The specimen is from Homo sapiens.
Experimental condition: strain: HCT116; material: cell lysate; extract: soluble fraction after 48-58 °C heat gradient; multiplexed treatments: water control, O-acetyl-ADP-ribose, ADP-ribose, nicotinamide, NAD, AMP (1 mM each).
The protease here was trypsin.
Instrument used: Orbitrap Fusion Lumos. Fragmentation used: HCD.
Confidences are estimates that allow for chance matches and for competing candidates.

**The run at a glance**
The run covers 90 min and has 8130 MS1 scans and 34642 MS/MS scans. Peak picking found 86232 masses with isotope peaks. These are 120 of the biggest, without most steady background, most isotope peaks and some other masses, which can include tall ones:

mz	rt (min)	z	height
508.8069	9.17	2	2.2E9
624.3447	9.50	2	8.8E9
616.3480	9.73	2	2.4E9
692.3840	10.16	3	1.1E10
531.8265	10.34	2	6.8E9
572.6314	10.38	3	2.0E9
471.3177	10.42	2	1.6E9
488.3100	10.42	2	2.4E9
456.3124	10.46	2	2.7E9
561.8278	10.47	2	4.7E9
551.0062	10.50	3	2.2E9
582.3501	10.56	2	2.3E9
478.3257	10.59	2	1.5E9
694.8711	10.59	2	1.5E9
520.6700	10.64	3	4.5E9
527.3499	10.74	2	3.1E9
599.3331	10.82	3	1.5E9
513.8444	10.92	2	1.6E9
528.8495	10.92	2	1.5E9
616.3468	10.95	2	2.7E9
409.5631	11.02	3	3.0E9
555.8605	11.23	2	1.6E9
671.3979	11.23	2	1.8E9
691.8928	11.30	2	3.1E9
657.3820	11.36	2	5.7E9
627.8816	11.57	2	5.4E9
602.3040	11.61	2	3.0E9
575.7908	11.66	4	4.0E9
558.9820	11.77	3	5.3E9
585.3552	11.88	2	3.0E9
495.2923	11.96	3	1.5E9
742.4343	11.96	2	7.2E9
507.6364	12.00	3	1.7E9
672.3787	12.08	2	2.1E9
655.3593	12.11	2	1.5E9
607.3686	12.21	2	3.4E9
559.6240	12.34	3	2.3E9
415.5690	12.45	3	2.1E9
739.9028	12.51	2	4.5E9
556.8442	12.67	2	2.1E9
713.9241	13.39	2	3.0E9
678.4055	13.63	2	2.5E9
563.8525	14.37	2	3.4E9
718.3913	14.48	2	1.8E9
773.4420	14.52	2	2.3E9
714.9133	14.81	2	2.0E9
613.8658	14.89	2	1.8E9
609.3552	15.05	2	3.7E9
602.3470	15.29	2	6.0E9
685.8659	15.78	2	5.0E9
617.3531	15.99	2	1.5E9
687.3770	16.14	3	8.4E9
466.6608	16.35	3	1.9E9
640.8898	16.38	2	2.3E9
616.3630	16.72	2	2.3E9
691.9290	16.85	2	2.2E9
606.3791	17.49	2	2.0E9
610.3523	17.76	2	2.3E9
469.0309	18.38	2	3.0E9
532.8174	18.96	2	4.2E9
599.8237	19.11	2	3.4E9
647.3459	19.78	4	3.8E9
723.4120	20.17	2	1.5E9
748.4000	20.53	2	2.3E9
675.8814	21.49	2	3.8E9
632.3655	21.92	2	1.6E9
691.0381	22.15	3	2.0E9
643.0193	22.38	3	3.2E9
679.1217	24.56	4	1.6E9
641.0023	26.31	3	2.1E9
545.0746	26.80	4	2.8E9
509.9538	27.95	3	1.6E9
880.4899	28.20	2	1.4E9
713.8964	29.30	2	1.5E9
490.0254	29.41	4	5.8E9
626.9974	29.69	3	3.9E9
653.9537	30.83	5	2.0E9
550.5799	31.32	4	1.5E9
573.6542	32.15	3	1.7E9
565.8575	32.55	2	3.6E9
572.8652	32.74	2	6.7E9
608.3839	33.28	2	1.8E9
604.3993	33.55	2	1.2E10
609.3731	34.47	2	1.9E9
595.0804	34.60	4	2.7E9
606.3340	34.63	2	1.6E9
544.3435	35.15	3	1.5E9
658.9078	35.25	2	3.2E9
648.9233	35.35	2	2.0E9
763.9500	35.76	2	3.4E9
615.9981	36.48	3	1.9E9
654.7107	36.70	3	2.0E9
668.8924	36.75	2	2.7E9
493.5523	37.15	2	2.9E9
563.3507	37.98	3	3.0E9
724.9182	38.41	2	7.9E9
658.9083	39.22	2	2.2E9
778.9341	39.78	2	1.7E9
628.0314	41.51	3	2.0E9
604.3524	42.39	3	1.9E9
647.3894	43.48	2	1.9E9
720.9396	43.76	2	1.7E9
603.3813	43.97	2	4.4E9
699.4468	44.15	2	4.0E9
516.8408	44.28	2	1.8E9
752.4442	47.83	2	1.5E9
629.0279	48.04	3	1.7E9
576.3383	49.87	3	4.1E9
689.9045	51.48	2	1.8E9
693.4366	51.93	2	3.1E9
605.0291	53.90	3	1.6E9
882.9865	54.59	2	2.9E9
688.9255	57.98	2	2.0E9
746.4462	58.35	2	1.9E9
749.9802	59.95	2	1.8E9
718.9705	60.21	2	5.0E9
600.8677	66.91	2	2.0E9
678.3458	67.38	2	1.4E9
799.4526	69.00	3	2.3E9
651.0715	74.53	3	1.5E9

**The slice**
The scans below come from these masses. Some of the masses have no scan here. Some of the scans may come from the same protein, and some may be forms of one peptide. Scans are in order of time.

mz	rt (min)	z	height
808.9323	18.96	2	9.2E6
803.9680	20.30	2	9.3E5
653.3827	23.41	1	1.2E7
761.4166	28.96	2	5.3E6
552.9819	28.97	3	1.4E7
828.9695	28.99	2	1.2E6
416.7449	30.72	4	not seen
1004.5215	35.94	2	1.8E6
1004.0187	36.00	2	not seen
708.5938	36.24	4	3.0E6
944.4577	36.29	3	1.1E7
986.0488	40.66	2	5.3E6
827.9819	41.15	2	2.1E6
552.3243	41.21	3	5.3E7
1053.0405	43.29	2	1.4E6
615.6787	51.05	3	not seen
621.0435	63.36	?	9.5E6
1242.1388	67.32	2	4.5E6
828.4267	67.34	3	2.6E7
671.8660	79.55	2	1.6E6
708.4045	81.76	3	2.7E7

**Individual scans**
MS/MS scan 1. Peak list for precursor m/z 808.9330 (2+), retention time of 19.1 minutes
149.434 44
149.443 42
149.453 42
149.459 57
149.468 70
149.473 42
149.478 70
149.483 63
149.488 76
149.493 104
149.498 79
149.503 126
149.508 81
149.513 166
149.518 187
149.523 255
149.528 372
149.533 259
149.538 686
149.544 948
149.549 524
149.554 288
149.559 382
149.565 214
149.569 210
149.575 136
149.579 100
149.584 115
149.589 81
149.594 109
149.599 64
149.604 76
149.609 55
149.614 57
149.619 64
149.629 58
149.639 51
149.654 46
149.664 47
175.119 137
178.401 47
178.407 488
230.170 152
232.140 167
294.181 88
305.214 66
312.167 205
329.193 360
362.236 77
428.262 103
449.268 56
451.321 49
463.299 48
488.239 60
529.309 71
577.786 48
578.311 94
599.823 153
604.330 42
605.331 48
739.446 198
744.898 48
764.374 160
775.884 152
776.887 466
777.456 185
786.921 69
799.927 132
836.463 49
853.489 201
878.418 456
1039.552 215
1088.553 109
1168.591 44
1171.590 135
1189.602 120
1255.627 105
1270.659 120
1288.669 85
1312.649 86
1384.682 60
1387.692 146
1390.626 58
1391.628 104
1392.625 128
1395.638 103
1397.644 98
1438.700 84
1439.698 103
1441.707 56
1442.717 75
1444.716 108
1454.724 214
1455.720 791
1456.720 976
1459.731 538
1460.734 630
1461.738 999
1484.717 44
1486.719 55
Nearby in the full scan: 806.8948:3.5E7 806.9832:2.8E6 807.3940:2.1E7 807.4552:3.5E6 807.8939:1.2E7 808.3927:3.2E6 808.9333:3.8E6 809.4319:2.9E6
Identified fragments: 175.119 = y1 | 232.140 = y2 | 329.193 = y3 | 428.262 = y4 | 529.309 = y5 | 739.446 = y7 | 853.489 = y8 | 1039.552 = y10 | 1168.591 = y11 | 1255.627 = y12 | 362.236 = b1 | 449.268 = b2 | 578.311 = b3 | 764.374 = b5 | 878.418 = b6 | 1088.553 = b8 | 1189.602 = b9 | 1288.669 = b10 | 312.167 = y3-NH3 | 836.463 = y8-NH3 | 1171.590 = b9-H2O | 1270.659 = b10-H2O | 799.927 = p-H2O²⁺ | 305.214 = cleaved tag
Suggested sequence: (tmtpro)-GSEGENPLTVPGR, 0.99

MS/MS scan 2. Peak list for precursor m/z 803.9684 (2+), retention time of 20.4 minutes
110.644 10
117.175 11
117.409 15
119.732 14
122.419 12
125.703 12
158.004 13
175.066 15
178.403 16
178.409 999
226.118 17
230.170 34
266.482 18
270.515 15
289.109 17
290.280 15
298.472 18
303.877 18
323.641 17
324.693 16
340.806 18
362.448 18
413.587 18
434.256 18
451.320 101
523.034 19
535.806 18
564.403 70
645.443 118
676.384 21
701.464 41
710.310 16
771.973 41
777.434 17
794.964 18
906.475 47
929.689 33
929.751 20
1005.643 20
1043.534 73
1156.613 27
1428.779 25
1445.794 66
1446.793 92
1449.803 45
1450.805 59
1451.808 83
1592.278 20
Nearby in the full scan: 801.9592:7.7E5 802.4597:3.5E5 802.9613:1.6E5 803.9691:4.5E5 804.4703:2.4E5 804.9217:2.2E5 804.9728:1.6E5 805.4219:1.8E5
Identified fragments: 451.320 = y1 | 564.403 = y2 | 701.464 = y3 | 434.256 = b1 | 676.384 = b3 | 777.434 = b4 | 906.475 = b5 | 1043.534 = b6 | 1156.613 = b7 | 794.964 = p-H2O²⁺
Suggested sequence: (tmtpro)-EELTEHIK(tmtpro), 0.98

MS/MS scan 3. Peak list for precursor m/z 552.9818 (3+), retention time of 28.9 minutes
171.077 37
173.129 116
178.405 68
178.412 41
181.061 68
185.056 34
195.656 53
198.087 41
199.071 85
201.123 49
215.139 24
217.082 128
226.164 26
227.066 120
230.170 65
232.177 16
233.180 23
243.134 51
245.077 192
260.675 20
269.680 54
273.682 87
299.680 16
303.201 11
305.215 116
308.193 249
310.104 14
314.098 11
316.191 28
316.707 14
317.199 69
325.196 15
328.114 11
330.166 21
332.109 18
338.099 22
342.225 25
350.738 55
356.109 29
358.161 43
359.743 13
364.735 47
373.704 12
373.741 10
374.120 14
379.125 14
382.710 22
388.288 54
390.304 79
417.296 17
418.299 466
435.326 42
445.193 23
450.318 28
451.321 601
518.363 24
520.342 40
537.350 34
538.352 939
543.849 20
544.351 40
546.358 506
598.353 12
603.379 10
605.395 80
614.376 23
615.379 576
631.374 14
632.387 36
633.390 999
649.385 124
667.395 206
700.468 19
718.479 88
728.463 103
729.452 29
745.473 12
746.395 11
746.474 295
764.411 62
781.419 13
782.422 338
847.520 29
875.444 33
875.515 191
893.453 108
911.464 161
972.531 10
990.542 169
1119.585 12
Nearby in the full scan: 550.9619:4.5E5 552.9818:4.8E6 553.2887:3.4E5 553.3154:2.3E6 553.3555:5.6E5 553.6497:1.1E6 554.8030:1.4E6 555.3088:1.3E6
Identified fragments: 451.321 = y1 | 226.164 = y1²⁺ | 538.352 = y2 | 269.680 = y2²⁺ | 667.395 = y3 | 782.422 = y4 | 911.464 = y5 | 418.299 = b1 | 546.358 = b2 | 633.390 = b3 | 746.474 = b4 | 875.515 = b5 | 990.542 = b6 | 1119.585 = b7 | 520.342 = y2-H2O | 260.675 = y2-H2O²⁺ | 649.385 = y3-H2O | 325.196 = y3-H2O²⁺ | 764.411 = y4-H2O | 382.710 = y4-H2O²⁺ | 893.453 = y5-H2O | 615.379 = b3-H2O | 728.463 = b4-H2O | 729.452 = b4-NH3 | 972.531 = b6-H2O | 390.304 = a1 | 518.363 = a2 | 605.395 = a3 | 718.479 = a4 | 847.520 = a5 | 173.129 = internal SL-CO | 199.071 = internal ES-H2O | 201.123 = internal SL | 215.139 = internal LE-CO | 217.082 = internal ES | 227.066 = internal ED-H2O | 243.134 = internal LE | 245.077 = internal ED | 314.098 = internal DES-H2O | 330.166 = internal SLE | 332.109 = internal DES | 356.109 = internal EDE-H2O | 358.161 = internal LED | 374.120 = internal EDE | 445.193 = internal SLED | 305.215 = cleaved tag
Suggested sequence: (tmtpro)-IQSLEDESK(tmtpro), 0.99

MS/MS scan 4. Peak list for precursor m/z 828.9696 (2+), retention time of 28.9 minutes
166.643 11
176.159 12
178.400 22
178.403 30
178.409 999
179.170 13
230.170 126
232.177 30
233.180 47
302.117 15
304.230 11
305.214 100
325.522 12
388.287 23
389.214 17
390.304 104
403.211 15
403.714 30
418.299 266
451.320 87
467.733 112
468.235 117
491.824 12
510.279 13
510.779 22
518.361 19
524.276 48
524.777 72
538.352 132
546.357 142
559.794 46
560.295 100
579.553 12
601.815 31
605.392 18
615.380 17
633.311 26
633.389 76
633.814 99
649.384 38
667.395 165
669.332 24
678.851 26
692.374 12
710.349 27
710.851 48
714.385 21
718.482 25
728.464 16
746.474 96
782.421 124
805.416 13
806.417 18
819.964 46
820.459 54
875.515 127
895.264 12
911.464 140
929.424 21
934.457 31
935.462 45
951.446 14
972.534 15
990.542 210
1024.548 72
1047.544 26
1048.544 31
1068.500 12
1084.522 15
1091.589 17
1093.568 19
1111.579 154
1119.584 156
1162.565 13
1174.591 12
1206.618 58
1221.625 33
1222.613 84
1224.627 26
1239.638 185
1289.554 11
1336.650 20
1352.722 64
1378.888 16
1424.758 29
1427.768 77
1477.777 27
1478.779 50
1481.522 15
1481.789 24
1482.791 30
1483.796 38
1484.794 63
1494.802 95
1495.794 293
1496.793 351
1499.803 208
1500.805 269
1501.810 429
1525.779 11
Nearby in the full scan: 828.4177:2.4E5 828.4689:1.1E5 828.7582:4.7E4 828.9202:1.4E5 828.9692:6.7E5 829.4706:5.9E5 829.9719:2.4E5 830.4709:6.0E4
Same neutral mass as scan 3, at another charge and at about the same time. Shared peaks include that scan's b5, b6, b7, y1, y2, y3, y4 and y5.
Identified fragments: 451.320 = y1 | 538.352 = y2 | 667.395 = y3 | 782.421 = y4 | 911.464 = y5 | 1024.548 = y6 | 1111.579 = y7 | 1239.638 = y8 | 418.299 = b1 | 546.357 = b2 | 633.389 = b3 | 746.474 = b4 | 875.515 = b5 | 990.542 = b6 | 1119.584 = b7 | 1206.618 = b8 | 649.384 = y3-H2O | 1093.568 = y7-H2O | 1221.625 = y8-H2O | 1222.613 = y8-NH3 | 615.380 = b3-H2O | 728.464 = b4-H2O | 972.534 = b6-H2O | 390.304 = a1 | 518.361 = a2 | 605.392 = a3 | 718.482 = a4 | 1091.589 = a7 | 819.964 = p-H2O²⁺ | 820.459 = p-NH3²⁺ | 305.214 = cleaved tag
Suggested sequence: (tmtpro)-IQSLEDESK(tmtpro), 0.99

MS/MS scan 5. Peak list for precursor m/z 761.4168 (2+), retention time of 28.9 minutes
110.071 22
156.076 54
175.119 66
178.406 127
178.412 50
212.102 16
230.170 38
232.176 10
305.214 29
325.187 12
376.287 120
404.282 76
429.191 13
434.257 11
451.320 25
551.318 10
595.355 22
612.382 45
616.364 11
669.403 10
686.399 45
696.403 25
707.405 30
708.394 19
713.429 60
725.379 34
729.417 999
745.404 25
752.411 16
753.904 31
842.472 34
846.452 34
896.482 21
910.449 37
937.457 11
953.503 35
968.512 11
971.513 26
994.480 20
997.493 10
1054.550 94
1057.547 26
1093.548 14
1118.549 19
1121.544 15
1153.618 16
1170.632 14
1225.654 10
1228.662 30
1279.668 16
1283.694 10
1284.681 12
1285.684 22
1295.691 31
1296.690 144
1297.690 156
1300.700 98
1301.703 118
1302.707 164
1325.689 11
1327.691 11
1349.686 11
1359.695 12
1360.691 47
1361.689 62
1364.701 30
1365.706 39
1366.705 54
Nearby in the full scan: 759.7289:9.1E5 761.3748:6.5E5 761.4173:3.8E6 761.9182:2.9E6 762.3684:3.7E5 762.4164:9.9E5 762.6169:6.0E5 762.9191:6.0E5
Identified fragments: 175.119 = y1 | 612.382 = y5 | 713.429 = y6 | 842.472 = y7 | 971.513 = y8 | 1118.549 = y9 | 404.282 = b1 | 551.318 = b2 | 910.449 = b5 | 1121.544 = b7 | 595.355 = y5-NH3 | 696.403 = y6-NH3 | 953.503 = y8-H2O | 1054.550 = y9-CH4SO | 616.364 = b3-CH4SO | 745.404 = b4-CH4SO | 846.452 = b5-CH4SO | 1057.547 = b7-CH4SO | 1170.632 = b8-CH4SO | 376.287 = a1 | 1093.548 = a7 | 729.417 = p-CH4SO²⁺ | 752.411 = p-H2O²⁺ | 305.214 = cleaved tag
Suggested sequence: (tmtpro)-VM(ox)EETPNILR, 0.99

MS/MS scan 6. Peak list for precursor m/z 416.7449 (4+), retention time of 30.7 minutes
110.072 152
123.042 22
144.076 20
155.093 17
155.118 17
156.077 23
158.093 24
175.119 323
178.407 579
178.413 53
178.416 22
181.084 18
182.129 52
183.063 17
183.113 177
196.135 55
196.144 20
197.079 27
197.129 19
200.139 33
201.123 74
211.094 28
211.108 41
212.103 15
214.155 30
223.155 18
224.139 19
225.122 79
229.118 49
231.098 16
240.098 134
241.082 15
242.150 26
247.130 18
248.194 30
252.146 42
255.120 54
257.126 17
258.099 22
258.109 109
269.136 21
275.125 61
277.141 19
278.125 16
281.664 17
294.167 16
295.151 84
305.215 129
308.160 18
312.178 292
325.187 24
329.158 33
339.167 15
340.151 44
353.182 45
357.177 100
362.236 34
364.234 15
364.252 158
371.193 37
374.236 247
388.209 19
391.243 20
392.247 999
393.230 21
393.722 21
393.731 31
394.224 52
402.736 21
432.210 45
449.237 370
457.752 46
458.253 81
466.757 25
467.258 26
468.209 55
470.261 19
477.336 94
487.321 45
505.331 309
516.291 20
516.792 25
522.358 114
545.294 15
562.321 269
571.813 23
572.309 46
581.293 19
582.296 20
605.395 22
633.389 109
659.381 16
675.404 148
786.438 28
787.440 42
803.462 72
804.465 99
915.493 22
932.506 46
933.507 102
Identified fragments: 175.119 = y1 | 312.178 = y2 | 449.237 = y3 | 225.122 = y3²⁺ | 562.321 = y4 | 281.664 = y4²⁺ | 675.404 = y5 | 803.462 = y6 | 932.506 = y7 | 466.757 = y7²⁺ | 516.291 = y8²⁺ | 392.247 = b1 | 505.331 = b2 | 633.389 = b3 | 158.093 = y1-NH3 | 294.167 = y2-H2O | 295.151 = y2-NH3 | 432.210 = y3-NH3 | 545.294 = y4-NH3 | 786.438 = y6-NH3 | 393.722 = y6-NH3²⁺ | 457.752 = y7-H2O²⁺ | 487.321 = b2-H2O | 364.252 = a1 | 477.336 = a2 | 605.395 = a3 | 201.123 = internal VE-CO | 211.108 = internal VE-H2O | 214.155 = internal LQ-CO | 229.118 = internal VE | 240.098 = internal EQ-H2O | 242.150 = internal LQ | 247.130 = internal HH-CO | 258.109 = internal EQ | 275.125 = internal HH | 339.167 = internal QVE-H2O | 353.182 = internal EQL-H2O | 357.177 = internal QVE | 364.234 = internal LLH | 371.193 = internal EQL | 388.209 = internal LHH | 470.261 = internal LQVE | 110.072 = Imm-H | 305.215 = cleaved tag | 467.258 = y7²⁺ 13C | 516.792 = y8²⁺ 13C
Suggested sequence: (tmtpro)-SLQVEQLLHHR, 0.99

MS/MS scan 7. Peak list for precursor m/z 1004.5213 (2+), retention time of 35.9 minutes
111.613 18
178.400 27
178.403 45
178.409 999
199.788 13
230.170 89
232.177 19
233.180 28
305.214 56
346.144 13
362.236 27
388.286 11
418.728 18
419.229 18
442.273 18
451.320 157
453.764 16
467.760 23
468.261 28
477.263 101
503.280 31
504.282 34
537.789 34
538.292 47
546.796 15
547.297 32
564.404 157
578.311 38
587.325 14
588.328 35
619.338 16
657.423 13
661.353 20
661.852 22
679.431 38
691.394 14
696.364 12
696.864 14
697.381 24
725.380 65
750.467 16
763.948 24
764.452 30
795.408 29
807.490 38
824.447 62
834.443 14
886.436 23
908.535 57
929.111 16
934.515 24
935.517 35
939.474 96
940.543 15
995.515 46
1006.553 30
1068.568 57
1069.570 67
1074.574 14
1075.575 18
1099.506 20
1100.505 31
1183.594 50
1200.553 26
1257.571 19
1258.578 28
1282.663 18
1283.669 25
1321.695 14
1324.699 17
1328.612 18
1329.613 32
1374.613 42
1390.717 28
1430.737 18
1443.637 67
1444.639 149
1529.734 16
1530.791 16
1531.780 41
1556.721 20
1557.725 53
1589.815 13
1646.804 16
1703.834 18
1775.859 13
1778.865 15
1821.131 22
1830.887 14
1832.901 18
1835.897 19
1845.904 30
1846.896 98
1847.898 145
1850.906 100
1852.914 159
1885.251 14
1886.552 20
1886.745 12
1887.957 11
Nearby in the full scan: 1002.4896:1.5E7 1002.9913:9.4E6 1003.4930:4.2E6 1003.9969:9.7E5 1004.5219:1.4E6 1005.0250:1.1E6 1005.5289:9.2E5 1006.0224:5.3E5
Identified fragments: 451.320 = y1 | 564.404 = y2 | 679.431 = y3 | 750.467 = y4 | 807.490 = y5 | 908.535 = y6 | 1068.568 = y7 | 1183.594 = y8 | 1282.663 = y9 | 1530.791 = y11 | 362.236 = b1 | 477.263 = b2 | 578.311 = b3 | 725.380 = b4 | 824.447 = b5 | 939.474 = b6 | 1099.506 = b7 | 1200.553 = b8 | 1257.571 = b9 | 1328.612 = b10 | 1443.637 = b11 | 1556.721 = b12 | 697.381 = a4 | 995.515 = p-NH3²⁺ | 305.214 = cleaved tag | 1069.570 = y7 13C | 1100.505 = b7 13C | 1258.578 = b9 13C | 1283.669 = y9 13C | 1329.613 = b10 13C | 1444.639 = b11 13C | 1557.725 = b12 13C
Suggested sequence: (tmtpro)-GDTFVDC(cam)TGADIK(tmtpro) as its M+1 isotope, 0.99

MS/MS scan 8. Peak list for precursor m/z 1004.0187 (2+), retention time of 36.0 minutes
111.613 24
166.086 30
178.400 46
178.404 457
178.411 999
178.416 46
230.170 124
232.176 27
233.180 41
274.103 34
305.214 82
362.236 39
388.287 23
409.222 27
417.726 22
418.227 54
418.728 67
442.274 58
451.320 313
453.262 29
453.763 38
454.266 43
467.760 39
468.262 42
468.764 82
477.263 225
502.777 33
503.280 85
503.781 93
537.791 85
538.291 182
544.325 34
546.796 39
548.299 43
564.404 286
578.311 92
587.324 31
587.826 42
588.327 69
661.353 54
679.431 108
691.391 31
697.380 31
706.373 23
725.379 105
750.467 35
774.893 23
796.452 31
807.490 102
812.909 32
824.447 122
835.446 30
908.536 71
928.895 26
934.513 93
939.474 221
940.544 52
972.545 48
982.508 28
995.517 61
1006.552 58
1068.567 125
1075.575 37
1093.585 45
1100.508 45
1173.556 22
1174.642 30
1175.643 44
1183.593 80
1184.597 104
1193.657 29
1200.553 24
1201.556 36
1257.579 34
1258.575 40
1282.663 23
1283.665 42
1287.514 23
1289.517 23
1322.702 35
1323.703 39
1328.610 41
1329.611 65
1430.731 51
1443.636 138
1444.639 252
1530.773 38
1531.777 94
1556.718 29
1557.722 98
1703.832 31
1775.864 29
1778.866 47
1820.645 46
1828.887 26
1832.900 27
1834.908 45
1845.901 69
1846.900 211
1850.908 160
Identified fragments: 451.320 = y1 | 564.404 = y2 | 679.431 = y3 | 750.467 = y4 | 807.490 = y5 | 908.536 = y6 | 1068.567 = y7 | 1183.593 = y8 | 1282.663 = y9 | 1530.773 = y11 | 362.236 = b1 | 477.263 = b2 | 578.311 = b3 | 725.379 = b4 | 824.447 = b5 | 939.474 = b6 | 1200.553 = b8 | 1257.579 = b9 | 1328.610 = b10 | 1443.636 = b11 | 1556.718 = b12 | 697.380 = a4 | 796.452 = a5 | 305.214 = cleaved tag | 1184.597 = y8 13C | 1201.556 = b8 13C | 1258.575 = b9 13C | 1329.611 = b10 13C
Suggested sequence: (tmtpro)-GDTFVDC(cam)TGADIK(tmtpro), 0.99

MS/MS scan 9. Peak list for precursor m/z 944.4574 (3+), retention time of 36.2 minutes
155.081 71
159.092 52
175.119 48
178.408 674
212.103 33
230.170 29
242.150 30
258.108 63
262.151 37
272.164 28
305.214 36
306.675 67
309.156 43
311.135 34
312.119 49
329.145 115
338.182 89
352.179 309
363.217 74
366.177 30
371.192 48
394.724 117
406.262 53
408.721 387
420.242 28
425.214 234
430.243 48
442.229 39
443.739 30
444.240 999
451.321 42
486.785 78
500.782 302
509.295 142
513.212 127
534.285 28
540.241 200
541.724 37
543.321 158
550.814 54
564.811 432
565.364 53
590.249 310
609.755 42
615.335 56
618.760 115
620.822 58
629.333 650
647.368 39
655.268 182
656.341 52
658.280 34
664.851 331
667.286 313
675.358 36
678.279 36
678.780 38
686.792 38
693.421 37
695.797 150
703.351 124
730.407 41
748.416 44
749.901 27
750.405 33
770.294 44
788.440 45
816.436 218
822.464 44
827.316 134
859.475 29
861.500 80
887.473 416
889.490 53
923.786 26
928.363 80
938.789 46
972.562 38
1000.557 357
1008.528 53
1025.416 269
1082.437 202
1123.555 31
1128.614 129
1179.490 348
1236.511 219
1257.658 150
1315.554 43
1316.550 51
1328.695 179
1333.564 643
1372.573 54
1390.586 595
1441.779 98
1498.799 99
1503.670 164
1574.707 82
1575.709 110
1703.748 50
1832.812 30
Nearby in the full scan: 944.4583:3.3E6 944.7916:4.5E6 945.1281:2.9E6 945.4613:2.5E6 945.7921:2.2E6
Identified fragments: 175.119 = y1 | 262.151 = y2 | 425.214 = y3 | 540.241 = y4 | 655.268 = y5 | 770.294 = y6 | 827.316 = y7 | 928.363 = y8 | 1025.416 = y9 | 513.212 = y9²⁺ | 1082.437 = y10 | 541.724 = y10²⁺ | 1179.490 = y11 | 590.249 = y11²⁺ | 1236.511 = y12 | 618.760 = y12²⁺ | 1333.564 = y13 | 667.286 = y13²⁺ | 1390.586 = y14 | 695.797 = y14²⁺ | 1503.670 = y15 | 1574.707 = y16 | 1703.748 = y17 | 406.262 = b1 | 543.321 = b2 | 272.164 = b2²⁺ | 703.351 = b3 | 352.179 = b3²⁺ | 816.436 = b4 | 408.721 = b4²⁺ | 887.473 = b5 | 444.240 = b5²⁺ | 1000.557 = b6 | 500.782 = b6²⁺ | 1128.614 = b7 | 564.811 = b7²⁺ | 1257.658 = b8 | 629.333 = b8²⁺ | 1328.695 = b9 | 664.851 = b9²⁺ | 1441.779 = b10 | 1498.799 = b11 | 749.901 = b11²⁺ | 609.755 = y12-H2O²⁺ | 1315.554 = y13-H2O | 1316.550 = y13-NH3 | 658.280 = y13-H2O²⁺ | 1372.573 = y14-H2O | 686.792 = y14-H2O²⁺ | 620.822 = b8-NH3²⁺ | 656.341 = b9-NH3²⁺ | 675.358 = a3 | 788.440 = a4 | 859.475 = a5 | 972.562 = a6 | 938.789 = p-NH3³⁺ | 155.081 = internal GP | 212.103 = internal GPG | 242.150 = internal LQ | 258.108 = internal QE | 309.156 = internal GPGP | 311.135 = internal QEA-H2O | 329.145 = internal QEA | 371.192 = internal LQE | 442.229 = internal ALQE | 305.214 = cleaved tag | 750.405 = b11²⁺ 13C | 1575.709 = y16 13C
Suggested sequence: (tmtpro)-THC(cam)LALQEALGPGPGPTGDDDYSR, 0.99

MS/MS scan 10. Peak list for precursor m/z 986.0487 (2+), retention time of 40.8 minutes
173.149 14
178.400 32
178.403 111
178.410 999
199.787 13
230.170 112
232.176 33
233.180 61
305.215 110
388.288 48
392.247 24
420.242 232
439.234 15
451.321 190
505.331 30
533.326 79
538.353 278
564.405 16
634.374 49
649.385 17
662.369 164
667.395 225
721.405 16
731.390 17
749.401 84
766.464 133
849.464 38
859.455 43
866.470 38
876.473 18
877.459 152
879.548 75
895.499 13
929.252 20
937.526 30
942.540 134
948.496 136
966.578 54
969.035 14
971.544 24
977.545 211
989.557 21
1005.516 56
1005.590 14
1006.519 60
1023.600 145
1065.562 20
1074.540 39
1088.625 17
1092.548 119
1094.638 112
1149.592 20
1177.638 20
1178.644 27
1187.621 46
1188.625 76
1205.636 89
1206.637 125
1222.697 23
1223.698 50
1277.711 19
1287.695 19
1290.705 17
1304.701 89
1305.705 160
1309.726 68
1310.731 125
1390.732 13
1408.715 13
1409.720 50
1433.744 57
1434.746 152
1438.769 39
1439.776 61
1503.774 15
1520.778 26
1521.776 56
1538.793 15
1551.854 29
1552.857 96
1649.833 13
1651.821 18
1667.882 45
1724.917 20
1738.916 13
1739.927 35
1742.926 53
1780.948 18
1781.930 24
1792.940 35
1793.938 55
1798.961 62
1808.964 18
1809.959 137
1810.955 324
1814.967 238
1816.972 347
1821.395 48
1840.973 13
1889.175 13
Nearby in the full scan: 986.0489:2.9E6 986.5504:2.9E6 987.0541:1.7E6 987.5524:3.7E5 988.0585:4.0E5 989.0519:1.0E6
Identified fragments: 451.321 = y1 | 538.353 = y2 | 667.395 = y3 | 766.464 = y4 | 879.548 = y5 | 966.578 = y6 | 1023.600 = y7 | 1094.638 = y8 | 1222.697 = y9 | 1309.726 = y10 | 1438.769 = y11 | 1551.854 = y12 | 420.242 = b1 | 533.326 = b2 | 662.369 = b3 | 749.401 = b4 | 877.459 = b5 | 948.496 = b6 | 1005.516 = b7 | 1092.548 = b8 | 1205.636 = b9 | 1304.701 = b10 | 1433.744 = b11 | 1520.778 = b12 | 649.385 = y3-H2O | 1005.590 = y7-H2O | 731.390 = b4-H2O | 859.455 = b5-H2O | 1074.540 = b8-H2O | 1187.621 = b9-H2O | 392.247 = a1 | 505.331 = a2 | 634.374 = a3 | 721.405 = a4 | 849.464 = a5 | 1177.638 = a9 | 305.215 = cleaved tag | 1006.519 = b7 13C | 1178.644 = a9 13C | 1206.637 = b9 13C | 1439.776 = y11 13C
Suggested sequence: (tmtpro)-DLESQAGSLVESK(tmtpro), 0.99

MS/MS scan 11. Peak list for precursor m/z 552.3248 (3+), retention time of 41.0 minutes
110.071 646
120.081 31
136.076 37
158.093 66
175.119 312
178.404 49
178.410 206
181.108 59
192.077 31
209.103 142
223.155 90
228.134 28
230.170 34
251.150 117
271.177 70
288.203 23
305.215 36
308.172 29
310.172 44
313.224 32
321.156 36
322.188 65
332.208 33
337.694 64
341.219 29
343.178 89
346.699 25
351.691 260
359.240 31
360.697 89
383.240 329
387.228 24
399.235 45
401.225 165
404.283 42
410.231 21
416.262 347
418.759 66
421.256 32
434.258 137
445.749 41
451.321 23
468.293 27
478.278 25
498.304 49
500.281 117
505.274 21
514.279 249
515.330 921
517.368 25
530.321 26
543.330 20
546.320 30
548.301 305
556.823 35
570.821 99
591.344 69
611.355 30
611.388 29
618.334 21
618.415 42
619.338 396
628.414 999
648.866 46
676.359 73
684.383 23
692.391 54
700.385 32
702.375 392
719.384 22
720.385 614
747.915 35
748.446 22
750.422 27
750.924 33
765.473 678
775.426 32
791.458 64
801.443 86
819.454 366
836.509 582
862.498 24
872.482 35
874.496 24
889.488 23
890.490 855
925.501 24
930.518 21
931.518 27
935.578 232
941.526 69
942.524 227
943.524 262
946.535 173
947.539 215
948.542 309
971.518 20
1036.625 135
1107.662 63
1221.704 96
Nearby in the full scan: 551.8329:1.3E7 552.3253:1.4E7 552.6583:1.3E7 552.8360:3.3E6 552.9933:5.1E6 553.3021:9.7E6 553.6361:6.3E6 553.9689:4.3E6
Identified fragments: 175.119 = y1 | 288.203 = y2 | 359.240 = y3 | 416.262 = y4 | 515.330 = y5 | 628.414 = y6 | 765.473 = y7 | 383.240 = y7²⁺ | 836.509 = y8 | 418.759 = y8²⁺ | 935.578 = y9 | 468.293 = y9²⁺ | 1036.625 = y10 | 1107.662 = y11 | 1221.704 = y12 | 611.355 = y12²⁺ | 434.258 = b1 | 548.301 = b2 | 619.338 = b3 | 720.385 = b4 | 819.454 = b5 | 890.490 = b6 | 514.279 = b7²⁺ | 570.821 = b8²⁺ | 648.866 = b10²⁺ | 684.383 = b11²⁺ | 158.093 = y1-NH3 | 271.177 = y2-NH3 | 399.235 = y4-NH3 | 498.304 = y5-NH3 | 611.388 = y6-NH3 | 748.446 = y7-NH3 | 702.375 = b4-H2O | 801.443 = b5-H2O | 872.482 = b6-H2O | 505.274 = b7-H2O²⁺ | 591.344 = a3 | 692.391 = a4 | 791.458 = a5 | 862.498 = a6 | 546.320 = p-H2O³⁺ | 181.108 = internal AH-CO | 209.103 = internal AH | 223.155 = internal HL-CO | 228.134 = internal VGA | 251.150 = internal HL | 308.172 = internal VAH | 322.188 = internal AHL | 341.219 = internal LVGA | 421.256 = internal VAHL | 110.071 = Imm-H | 305.215 = cleaved tag
Suggested sequence: (tmtpro)-ENATVAHLVGALR, 0.99

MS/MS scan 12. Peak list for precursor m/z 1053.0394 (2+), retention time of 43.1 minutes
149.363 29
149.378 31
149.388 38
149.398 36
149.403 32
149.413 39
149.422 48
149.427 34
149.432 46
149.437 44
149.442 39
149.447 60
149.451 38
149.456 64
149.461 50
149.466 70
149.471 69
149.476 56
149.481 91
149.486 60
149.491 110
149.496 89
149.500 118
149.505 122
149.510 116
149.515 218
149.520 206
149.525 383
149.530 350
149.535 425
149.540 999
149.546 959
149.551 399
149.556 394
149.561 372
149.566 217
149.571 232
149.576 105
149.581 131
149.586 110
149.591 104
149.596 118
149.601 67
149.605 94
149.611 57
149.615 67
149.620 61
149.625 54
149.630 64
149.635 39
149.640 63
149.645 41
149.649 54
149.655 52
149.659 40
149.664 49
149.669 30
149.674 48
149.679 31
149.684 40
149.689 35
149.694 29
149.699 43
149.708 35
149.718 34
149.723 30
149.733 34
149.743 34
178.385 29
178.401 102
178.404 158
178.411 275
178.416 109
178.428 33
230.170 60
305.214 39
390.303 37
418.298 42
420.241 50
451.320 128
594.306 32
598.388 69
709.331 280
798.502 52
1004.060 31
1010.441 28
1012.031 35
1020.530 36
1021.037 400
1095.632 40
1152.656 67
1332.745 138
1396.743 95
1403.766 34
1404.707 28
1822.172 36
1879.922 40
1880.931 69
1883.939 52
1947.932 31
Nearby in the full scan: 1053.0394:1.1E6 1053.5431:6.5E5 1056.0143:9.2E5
Identified fragments: 451.320 = y1 | 598.388 = y2 | 798.502 = y4 | 1095.632 = y7 | 1152.656 = y8 | 1396.743 = y10 | 420.241 = b1 | 594.306 = b3 | 709.331 = b4 | 1010.441 = b7 | 1332.745 = y10-CH4SO | 1021.037 = p-CH4SO²⁺ | 305.214 = cleaved tag
Suggested sequence: (tmtpro)-DSSDPM(ox)GPAESLFK(tmtpro), 0.75 or something else, 0.25

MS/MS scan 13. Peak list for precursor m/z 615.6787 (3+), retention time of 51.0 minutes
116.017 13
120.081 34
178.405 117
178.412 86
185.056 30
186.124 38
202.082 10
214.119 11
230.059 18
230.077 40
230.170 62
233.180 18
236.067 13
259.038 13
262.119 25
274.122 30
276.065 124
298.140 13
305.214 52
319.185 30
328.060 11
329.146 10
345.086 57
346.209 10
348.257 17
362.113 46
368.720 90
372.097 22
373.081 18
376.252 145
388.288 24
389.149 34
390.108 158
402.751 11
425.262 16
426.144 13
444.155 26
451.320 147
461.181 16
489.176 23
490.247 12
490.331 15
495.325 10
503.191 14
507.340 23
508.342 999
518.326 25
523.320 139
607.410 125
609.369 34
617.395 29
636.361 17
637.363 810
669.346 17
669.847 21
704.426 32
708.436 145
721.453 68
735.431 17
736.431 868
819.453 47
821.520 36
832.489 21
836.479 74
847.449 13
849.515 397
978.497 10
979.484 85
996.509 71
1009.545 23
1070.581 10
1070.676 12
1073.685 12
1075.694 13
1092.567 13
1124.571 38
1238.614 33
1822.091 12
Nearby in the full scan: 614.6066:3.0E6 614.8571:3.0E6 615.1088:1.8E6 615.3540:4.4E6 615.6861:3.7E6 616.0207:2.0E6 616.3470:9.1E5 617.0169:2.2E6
Identified fragments: 451.320 = y1 | 508.342 = y2 | 607.410 = y3 | 721.453 = y4 | 836.479 = y5 | 996.509 = y6 | 376.252 = b1 | 523.320 = b2 | 637.363 = b3 | 736.431 = b4 | 849.515 = b5 | 1009.545 = b6 | 1124.571 = b7 | 1238.614 = b8 | 490.331 = y2-H2O | 704.426 = y4-NH3 | 819.453 = y5-NH3 | 978.497 = y6-H2O | 979.484 = y6-NH3 | 490.247 = y6-NH3²⁺ | 1092.567 = y7-NH3 | 832.489 = b5-NH3 | 348.257 = a1 | 495.325 = a2 | 609.369 = a3 | 708.436 = a4 | 821.520 = a5 | 186.124 = internal NV-CO | 202.082 = internal DN-CO | 214.119 = internal NV | 230.077 = internal DN | 262.119 = internal FN | 274.122 = internal IC(cam) | 276.065 = internal C(cam)D | 329.146 = internal DNV | 389.149 = internal IC(cam)D | 390.108 = internal C(cam)DN | 489.176 = internal C(cam)DNV | 503.191 = internal IC(cam)DN | 120.081 = Imm-F | 305.214 = cleaved tag
Suggested sequence: (tmtpro)-AFNVIC(cam)DNVGK(tmtpro), 0.99

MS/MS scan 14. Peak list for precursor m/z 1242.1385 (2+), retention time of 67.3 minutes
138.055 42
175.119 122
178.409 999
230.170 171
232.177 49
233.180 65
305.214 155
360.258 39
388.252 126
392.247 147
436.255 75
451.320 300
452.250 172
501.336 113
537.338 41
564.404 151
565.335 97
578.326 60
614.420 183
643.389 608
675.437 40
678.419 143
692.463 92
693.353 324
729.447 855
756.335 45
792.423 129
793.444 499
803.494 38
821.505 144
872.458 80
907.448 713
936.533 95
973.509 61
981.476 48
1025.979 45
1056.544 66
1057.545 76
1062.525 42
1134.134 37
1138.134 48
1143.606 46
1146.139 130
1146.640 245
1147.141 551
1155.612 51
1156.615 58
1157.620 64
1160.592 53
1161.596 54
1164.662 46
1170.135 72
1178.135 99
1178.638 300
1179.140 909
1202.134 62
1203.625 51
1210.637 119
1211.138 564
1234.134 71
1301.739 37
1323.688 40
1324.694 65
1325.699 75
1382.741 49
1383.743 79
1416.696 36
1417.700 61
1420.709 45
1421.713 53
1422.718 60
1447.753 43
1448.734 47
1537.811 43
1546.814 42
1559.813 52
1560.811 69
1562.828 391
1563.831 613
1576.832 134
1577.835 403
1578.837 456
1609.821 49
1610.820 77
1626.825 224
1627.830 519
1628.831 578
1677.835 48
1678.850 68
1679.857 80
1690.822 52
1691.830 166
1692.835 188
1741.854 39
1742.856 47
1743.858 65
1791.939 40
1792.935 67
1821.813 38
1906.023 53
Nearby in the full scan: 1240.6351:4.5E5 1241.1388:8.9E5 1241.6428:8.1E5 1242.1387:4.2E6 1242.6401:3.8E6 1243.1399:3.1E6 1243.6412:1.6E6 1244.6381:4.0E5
Identified fragments: 451.320 = y1 | 564.404 = y2 | 692.463 = y3 | 821.505 = y4 | 936.533 = y5 | 1323.688 = y8 | 1576.832 = y11 | 392.247 = b1 | 578.326 = b2 | 693.353 = b3 | 792.423 = b4 | 907.448 = b5 | 1160.592 = b8 | 675.437 = y3-NH3 | 803.494 = y4-H2O | 1146.640 = y7-NH3 | 1559.813 = y11-NH3 | 305.214 = cleaved tag | 1161.596 = b8 13C | 1560.811 = y11-NH3 13C
Suggested sequence: (tmtpro)-SWDVDPGVC(cam)NLDEQLK(tmtpro), 0.99

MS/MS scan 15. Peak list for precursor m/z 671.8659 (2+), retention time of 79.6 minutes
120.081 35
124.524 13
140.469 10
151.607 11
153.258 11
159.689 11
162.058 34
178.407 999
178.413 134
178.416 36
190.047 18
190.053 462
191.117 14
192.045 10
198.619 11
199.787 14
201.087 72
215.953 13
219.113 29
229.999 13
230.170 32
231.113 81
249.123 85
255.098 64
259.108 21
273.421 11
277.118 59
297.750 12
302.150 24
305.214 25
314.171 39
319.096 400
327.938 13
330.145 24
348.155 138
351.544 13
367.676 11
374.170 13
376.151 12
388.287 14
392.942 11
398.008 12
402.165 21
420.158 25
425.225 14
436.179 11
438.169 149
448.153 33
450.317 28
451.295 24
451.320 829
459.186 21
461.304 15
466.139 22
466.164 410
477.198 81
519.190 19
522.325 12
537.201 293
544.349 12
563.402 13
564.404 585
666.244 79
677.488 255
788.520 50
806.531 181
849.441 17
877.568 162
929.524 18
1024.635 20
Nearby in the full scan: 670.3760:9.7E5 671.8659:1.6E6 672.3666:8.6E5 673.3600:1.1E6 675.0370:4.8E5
Identified fragments: 451.320 = y1 | 564.404 = y2 | 677.488 = y3 | 806.531 = y4 | 877.568 = y5 | 1024.635 = y6 | 190.053 = b1 | 319.096 = b2 | 466.164 = b3 | 537.201 = b4 | 666.244 = b5 | 788.520 = y4-H2O | 255.098 = b2-CH4SO | 402.165 = b3-CH4SO | 448.153 = b3-H2O | 519.190 = b4-H2O | 162.058 = a1 | 438.169 = a3 | 191.117 = internal FA-CO | 201.087 = internal AE | 219.113 = internal FA | 249.123 = internal EF-CO | 259.108 = internal EF-H2O | 277.118 = internal EF | 314.171 = internal AEL | 330.145 = internal EFA-H2O | 348.155 = internal EFA | 477.198 = internal EFAE | 120.081 = Imm-F | 305.214 = cleaved tag
Suggested sequence: (ac)-M(ox)EFAELIK(tmtpro), 0.99

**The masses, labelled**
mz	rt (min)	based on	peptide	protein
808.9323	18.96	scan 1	(tmtpro)-GSEGENPLTVPGR	RAB11FIP1
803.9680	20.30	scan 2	(tmtpro)-EELTEHIK(tmtpro)	MIA2 (or a close relative)
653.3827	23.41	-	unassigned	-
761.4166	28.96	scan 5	(tmtpro)-VM(ox)EETPNILR	RAB11FIP1
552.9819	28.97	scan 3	(tmtpro)-IQSLEDESK(tmtpro)	MIA2 (or a close relative)
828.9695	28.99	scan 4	(tmtpro)-IQSLEDESK(tmtpro)	MIA2 (or a close relative)
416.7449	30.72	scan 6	(tmtpro)-SLQVEQLLHHR	SRM
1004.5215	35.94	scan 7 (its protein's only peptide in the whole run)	(tmtpro)-GDTFVDC(cam)TGADIK(tmtpro) as its M+1 isotope	SHCBP1 (rests on one peptide)
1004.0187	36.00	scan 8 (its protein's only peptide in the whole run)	(tmtpro)-GDTFVDC(cam)TGADIK(tmtpro)	SHCBP1 (rests on one peptide)
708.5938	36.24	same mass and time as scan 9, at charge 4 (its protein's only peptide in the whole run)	(tmtpro)-THC(cam)LALQEALGPGPGPTGDDDYSR	PNKD (rests on one peptide)
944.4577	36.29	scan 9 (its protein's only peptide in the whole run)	(tmtpro)-THC(cam)LALQEALGPGPGPTGDDDYSR	PNKD (rests on one peptide)
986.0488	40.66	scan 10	(tmtpro)-DLESQAGSLVESK(tmtpro)	RAB11FIP1
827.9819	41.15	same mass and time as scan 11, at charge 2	(tmtpro)-ENATVAHLVGALR	FADD
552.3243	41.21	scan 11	(tmtpro)-ENATVAHLVGALR	FADD
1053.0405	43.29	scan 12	(tmtpro)-DSSDPM(ox)GPAESLFK(tmtpro) (uncertain)	SRM, if the peptide is right
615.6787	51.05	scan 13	(tmtpro)-AFNVIC(cam)DNVGK(tmtpro)	FADD
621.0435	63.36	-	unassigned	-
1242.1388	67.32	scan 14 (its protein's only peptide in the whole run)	(tmtpro)-SWDVDPGVC(cam)NLDEQLK(tmtpro)	MAP1S (rests on one peptide)
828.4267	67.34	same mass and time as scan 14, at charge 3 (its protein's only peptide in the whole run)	(tmtpro)-SWDVDPGVC(cam)NLDEQLK(tmtpro)	MAP1S (rests on one peptide)
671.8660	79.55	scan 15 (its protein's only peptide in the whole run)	(ac)-M(ox)EFAELIK(tmtpro)	MTMR9 (rests on one peptide)
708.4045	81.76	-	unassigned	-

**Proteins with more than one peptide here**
- Scans 1, 5 and 10: 3 peptides of Rab11 family-interacting protein 1 (RAB11FIP1, Q6WKZ4). These scans cover residues 449-461, 751-763 and 1262-1271 of its 1283 residues.
- Scans 2, 3 and 4: 2 peptides of Melanoma inhibitory activity protein 2 (MIA2, Q96PC5). These scans cover residues 781-789 and 956-963 of its 1412 residues. Each could also come from a close relative.
- Scans 11 and 13: 2 peptides of FAS-associated death domain protein (FADD, Q13158). These scans cover residues 100-110 and 154-166 of its 208 residues.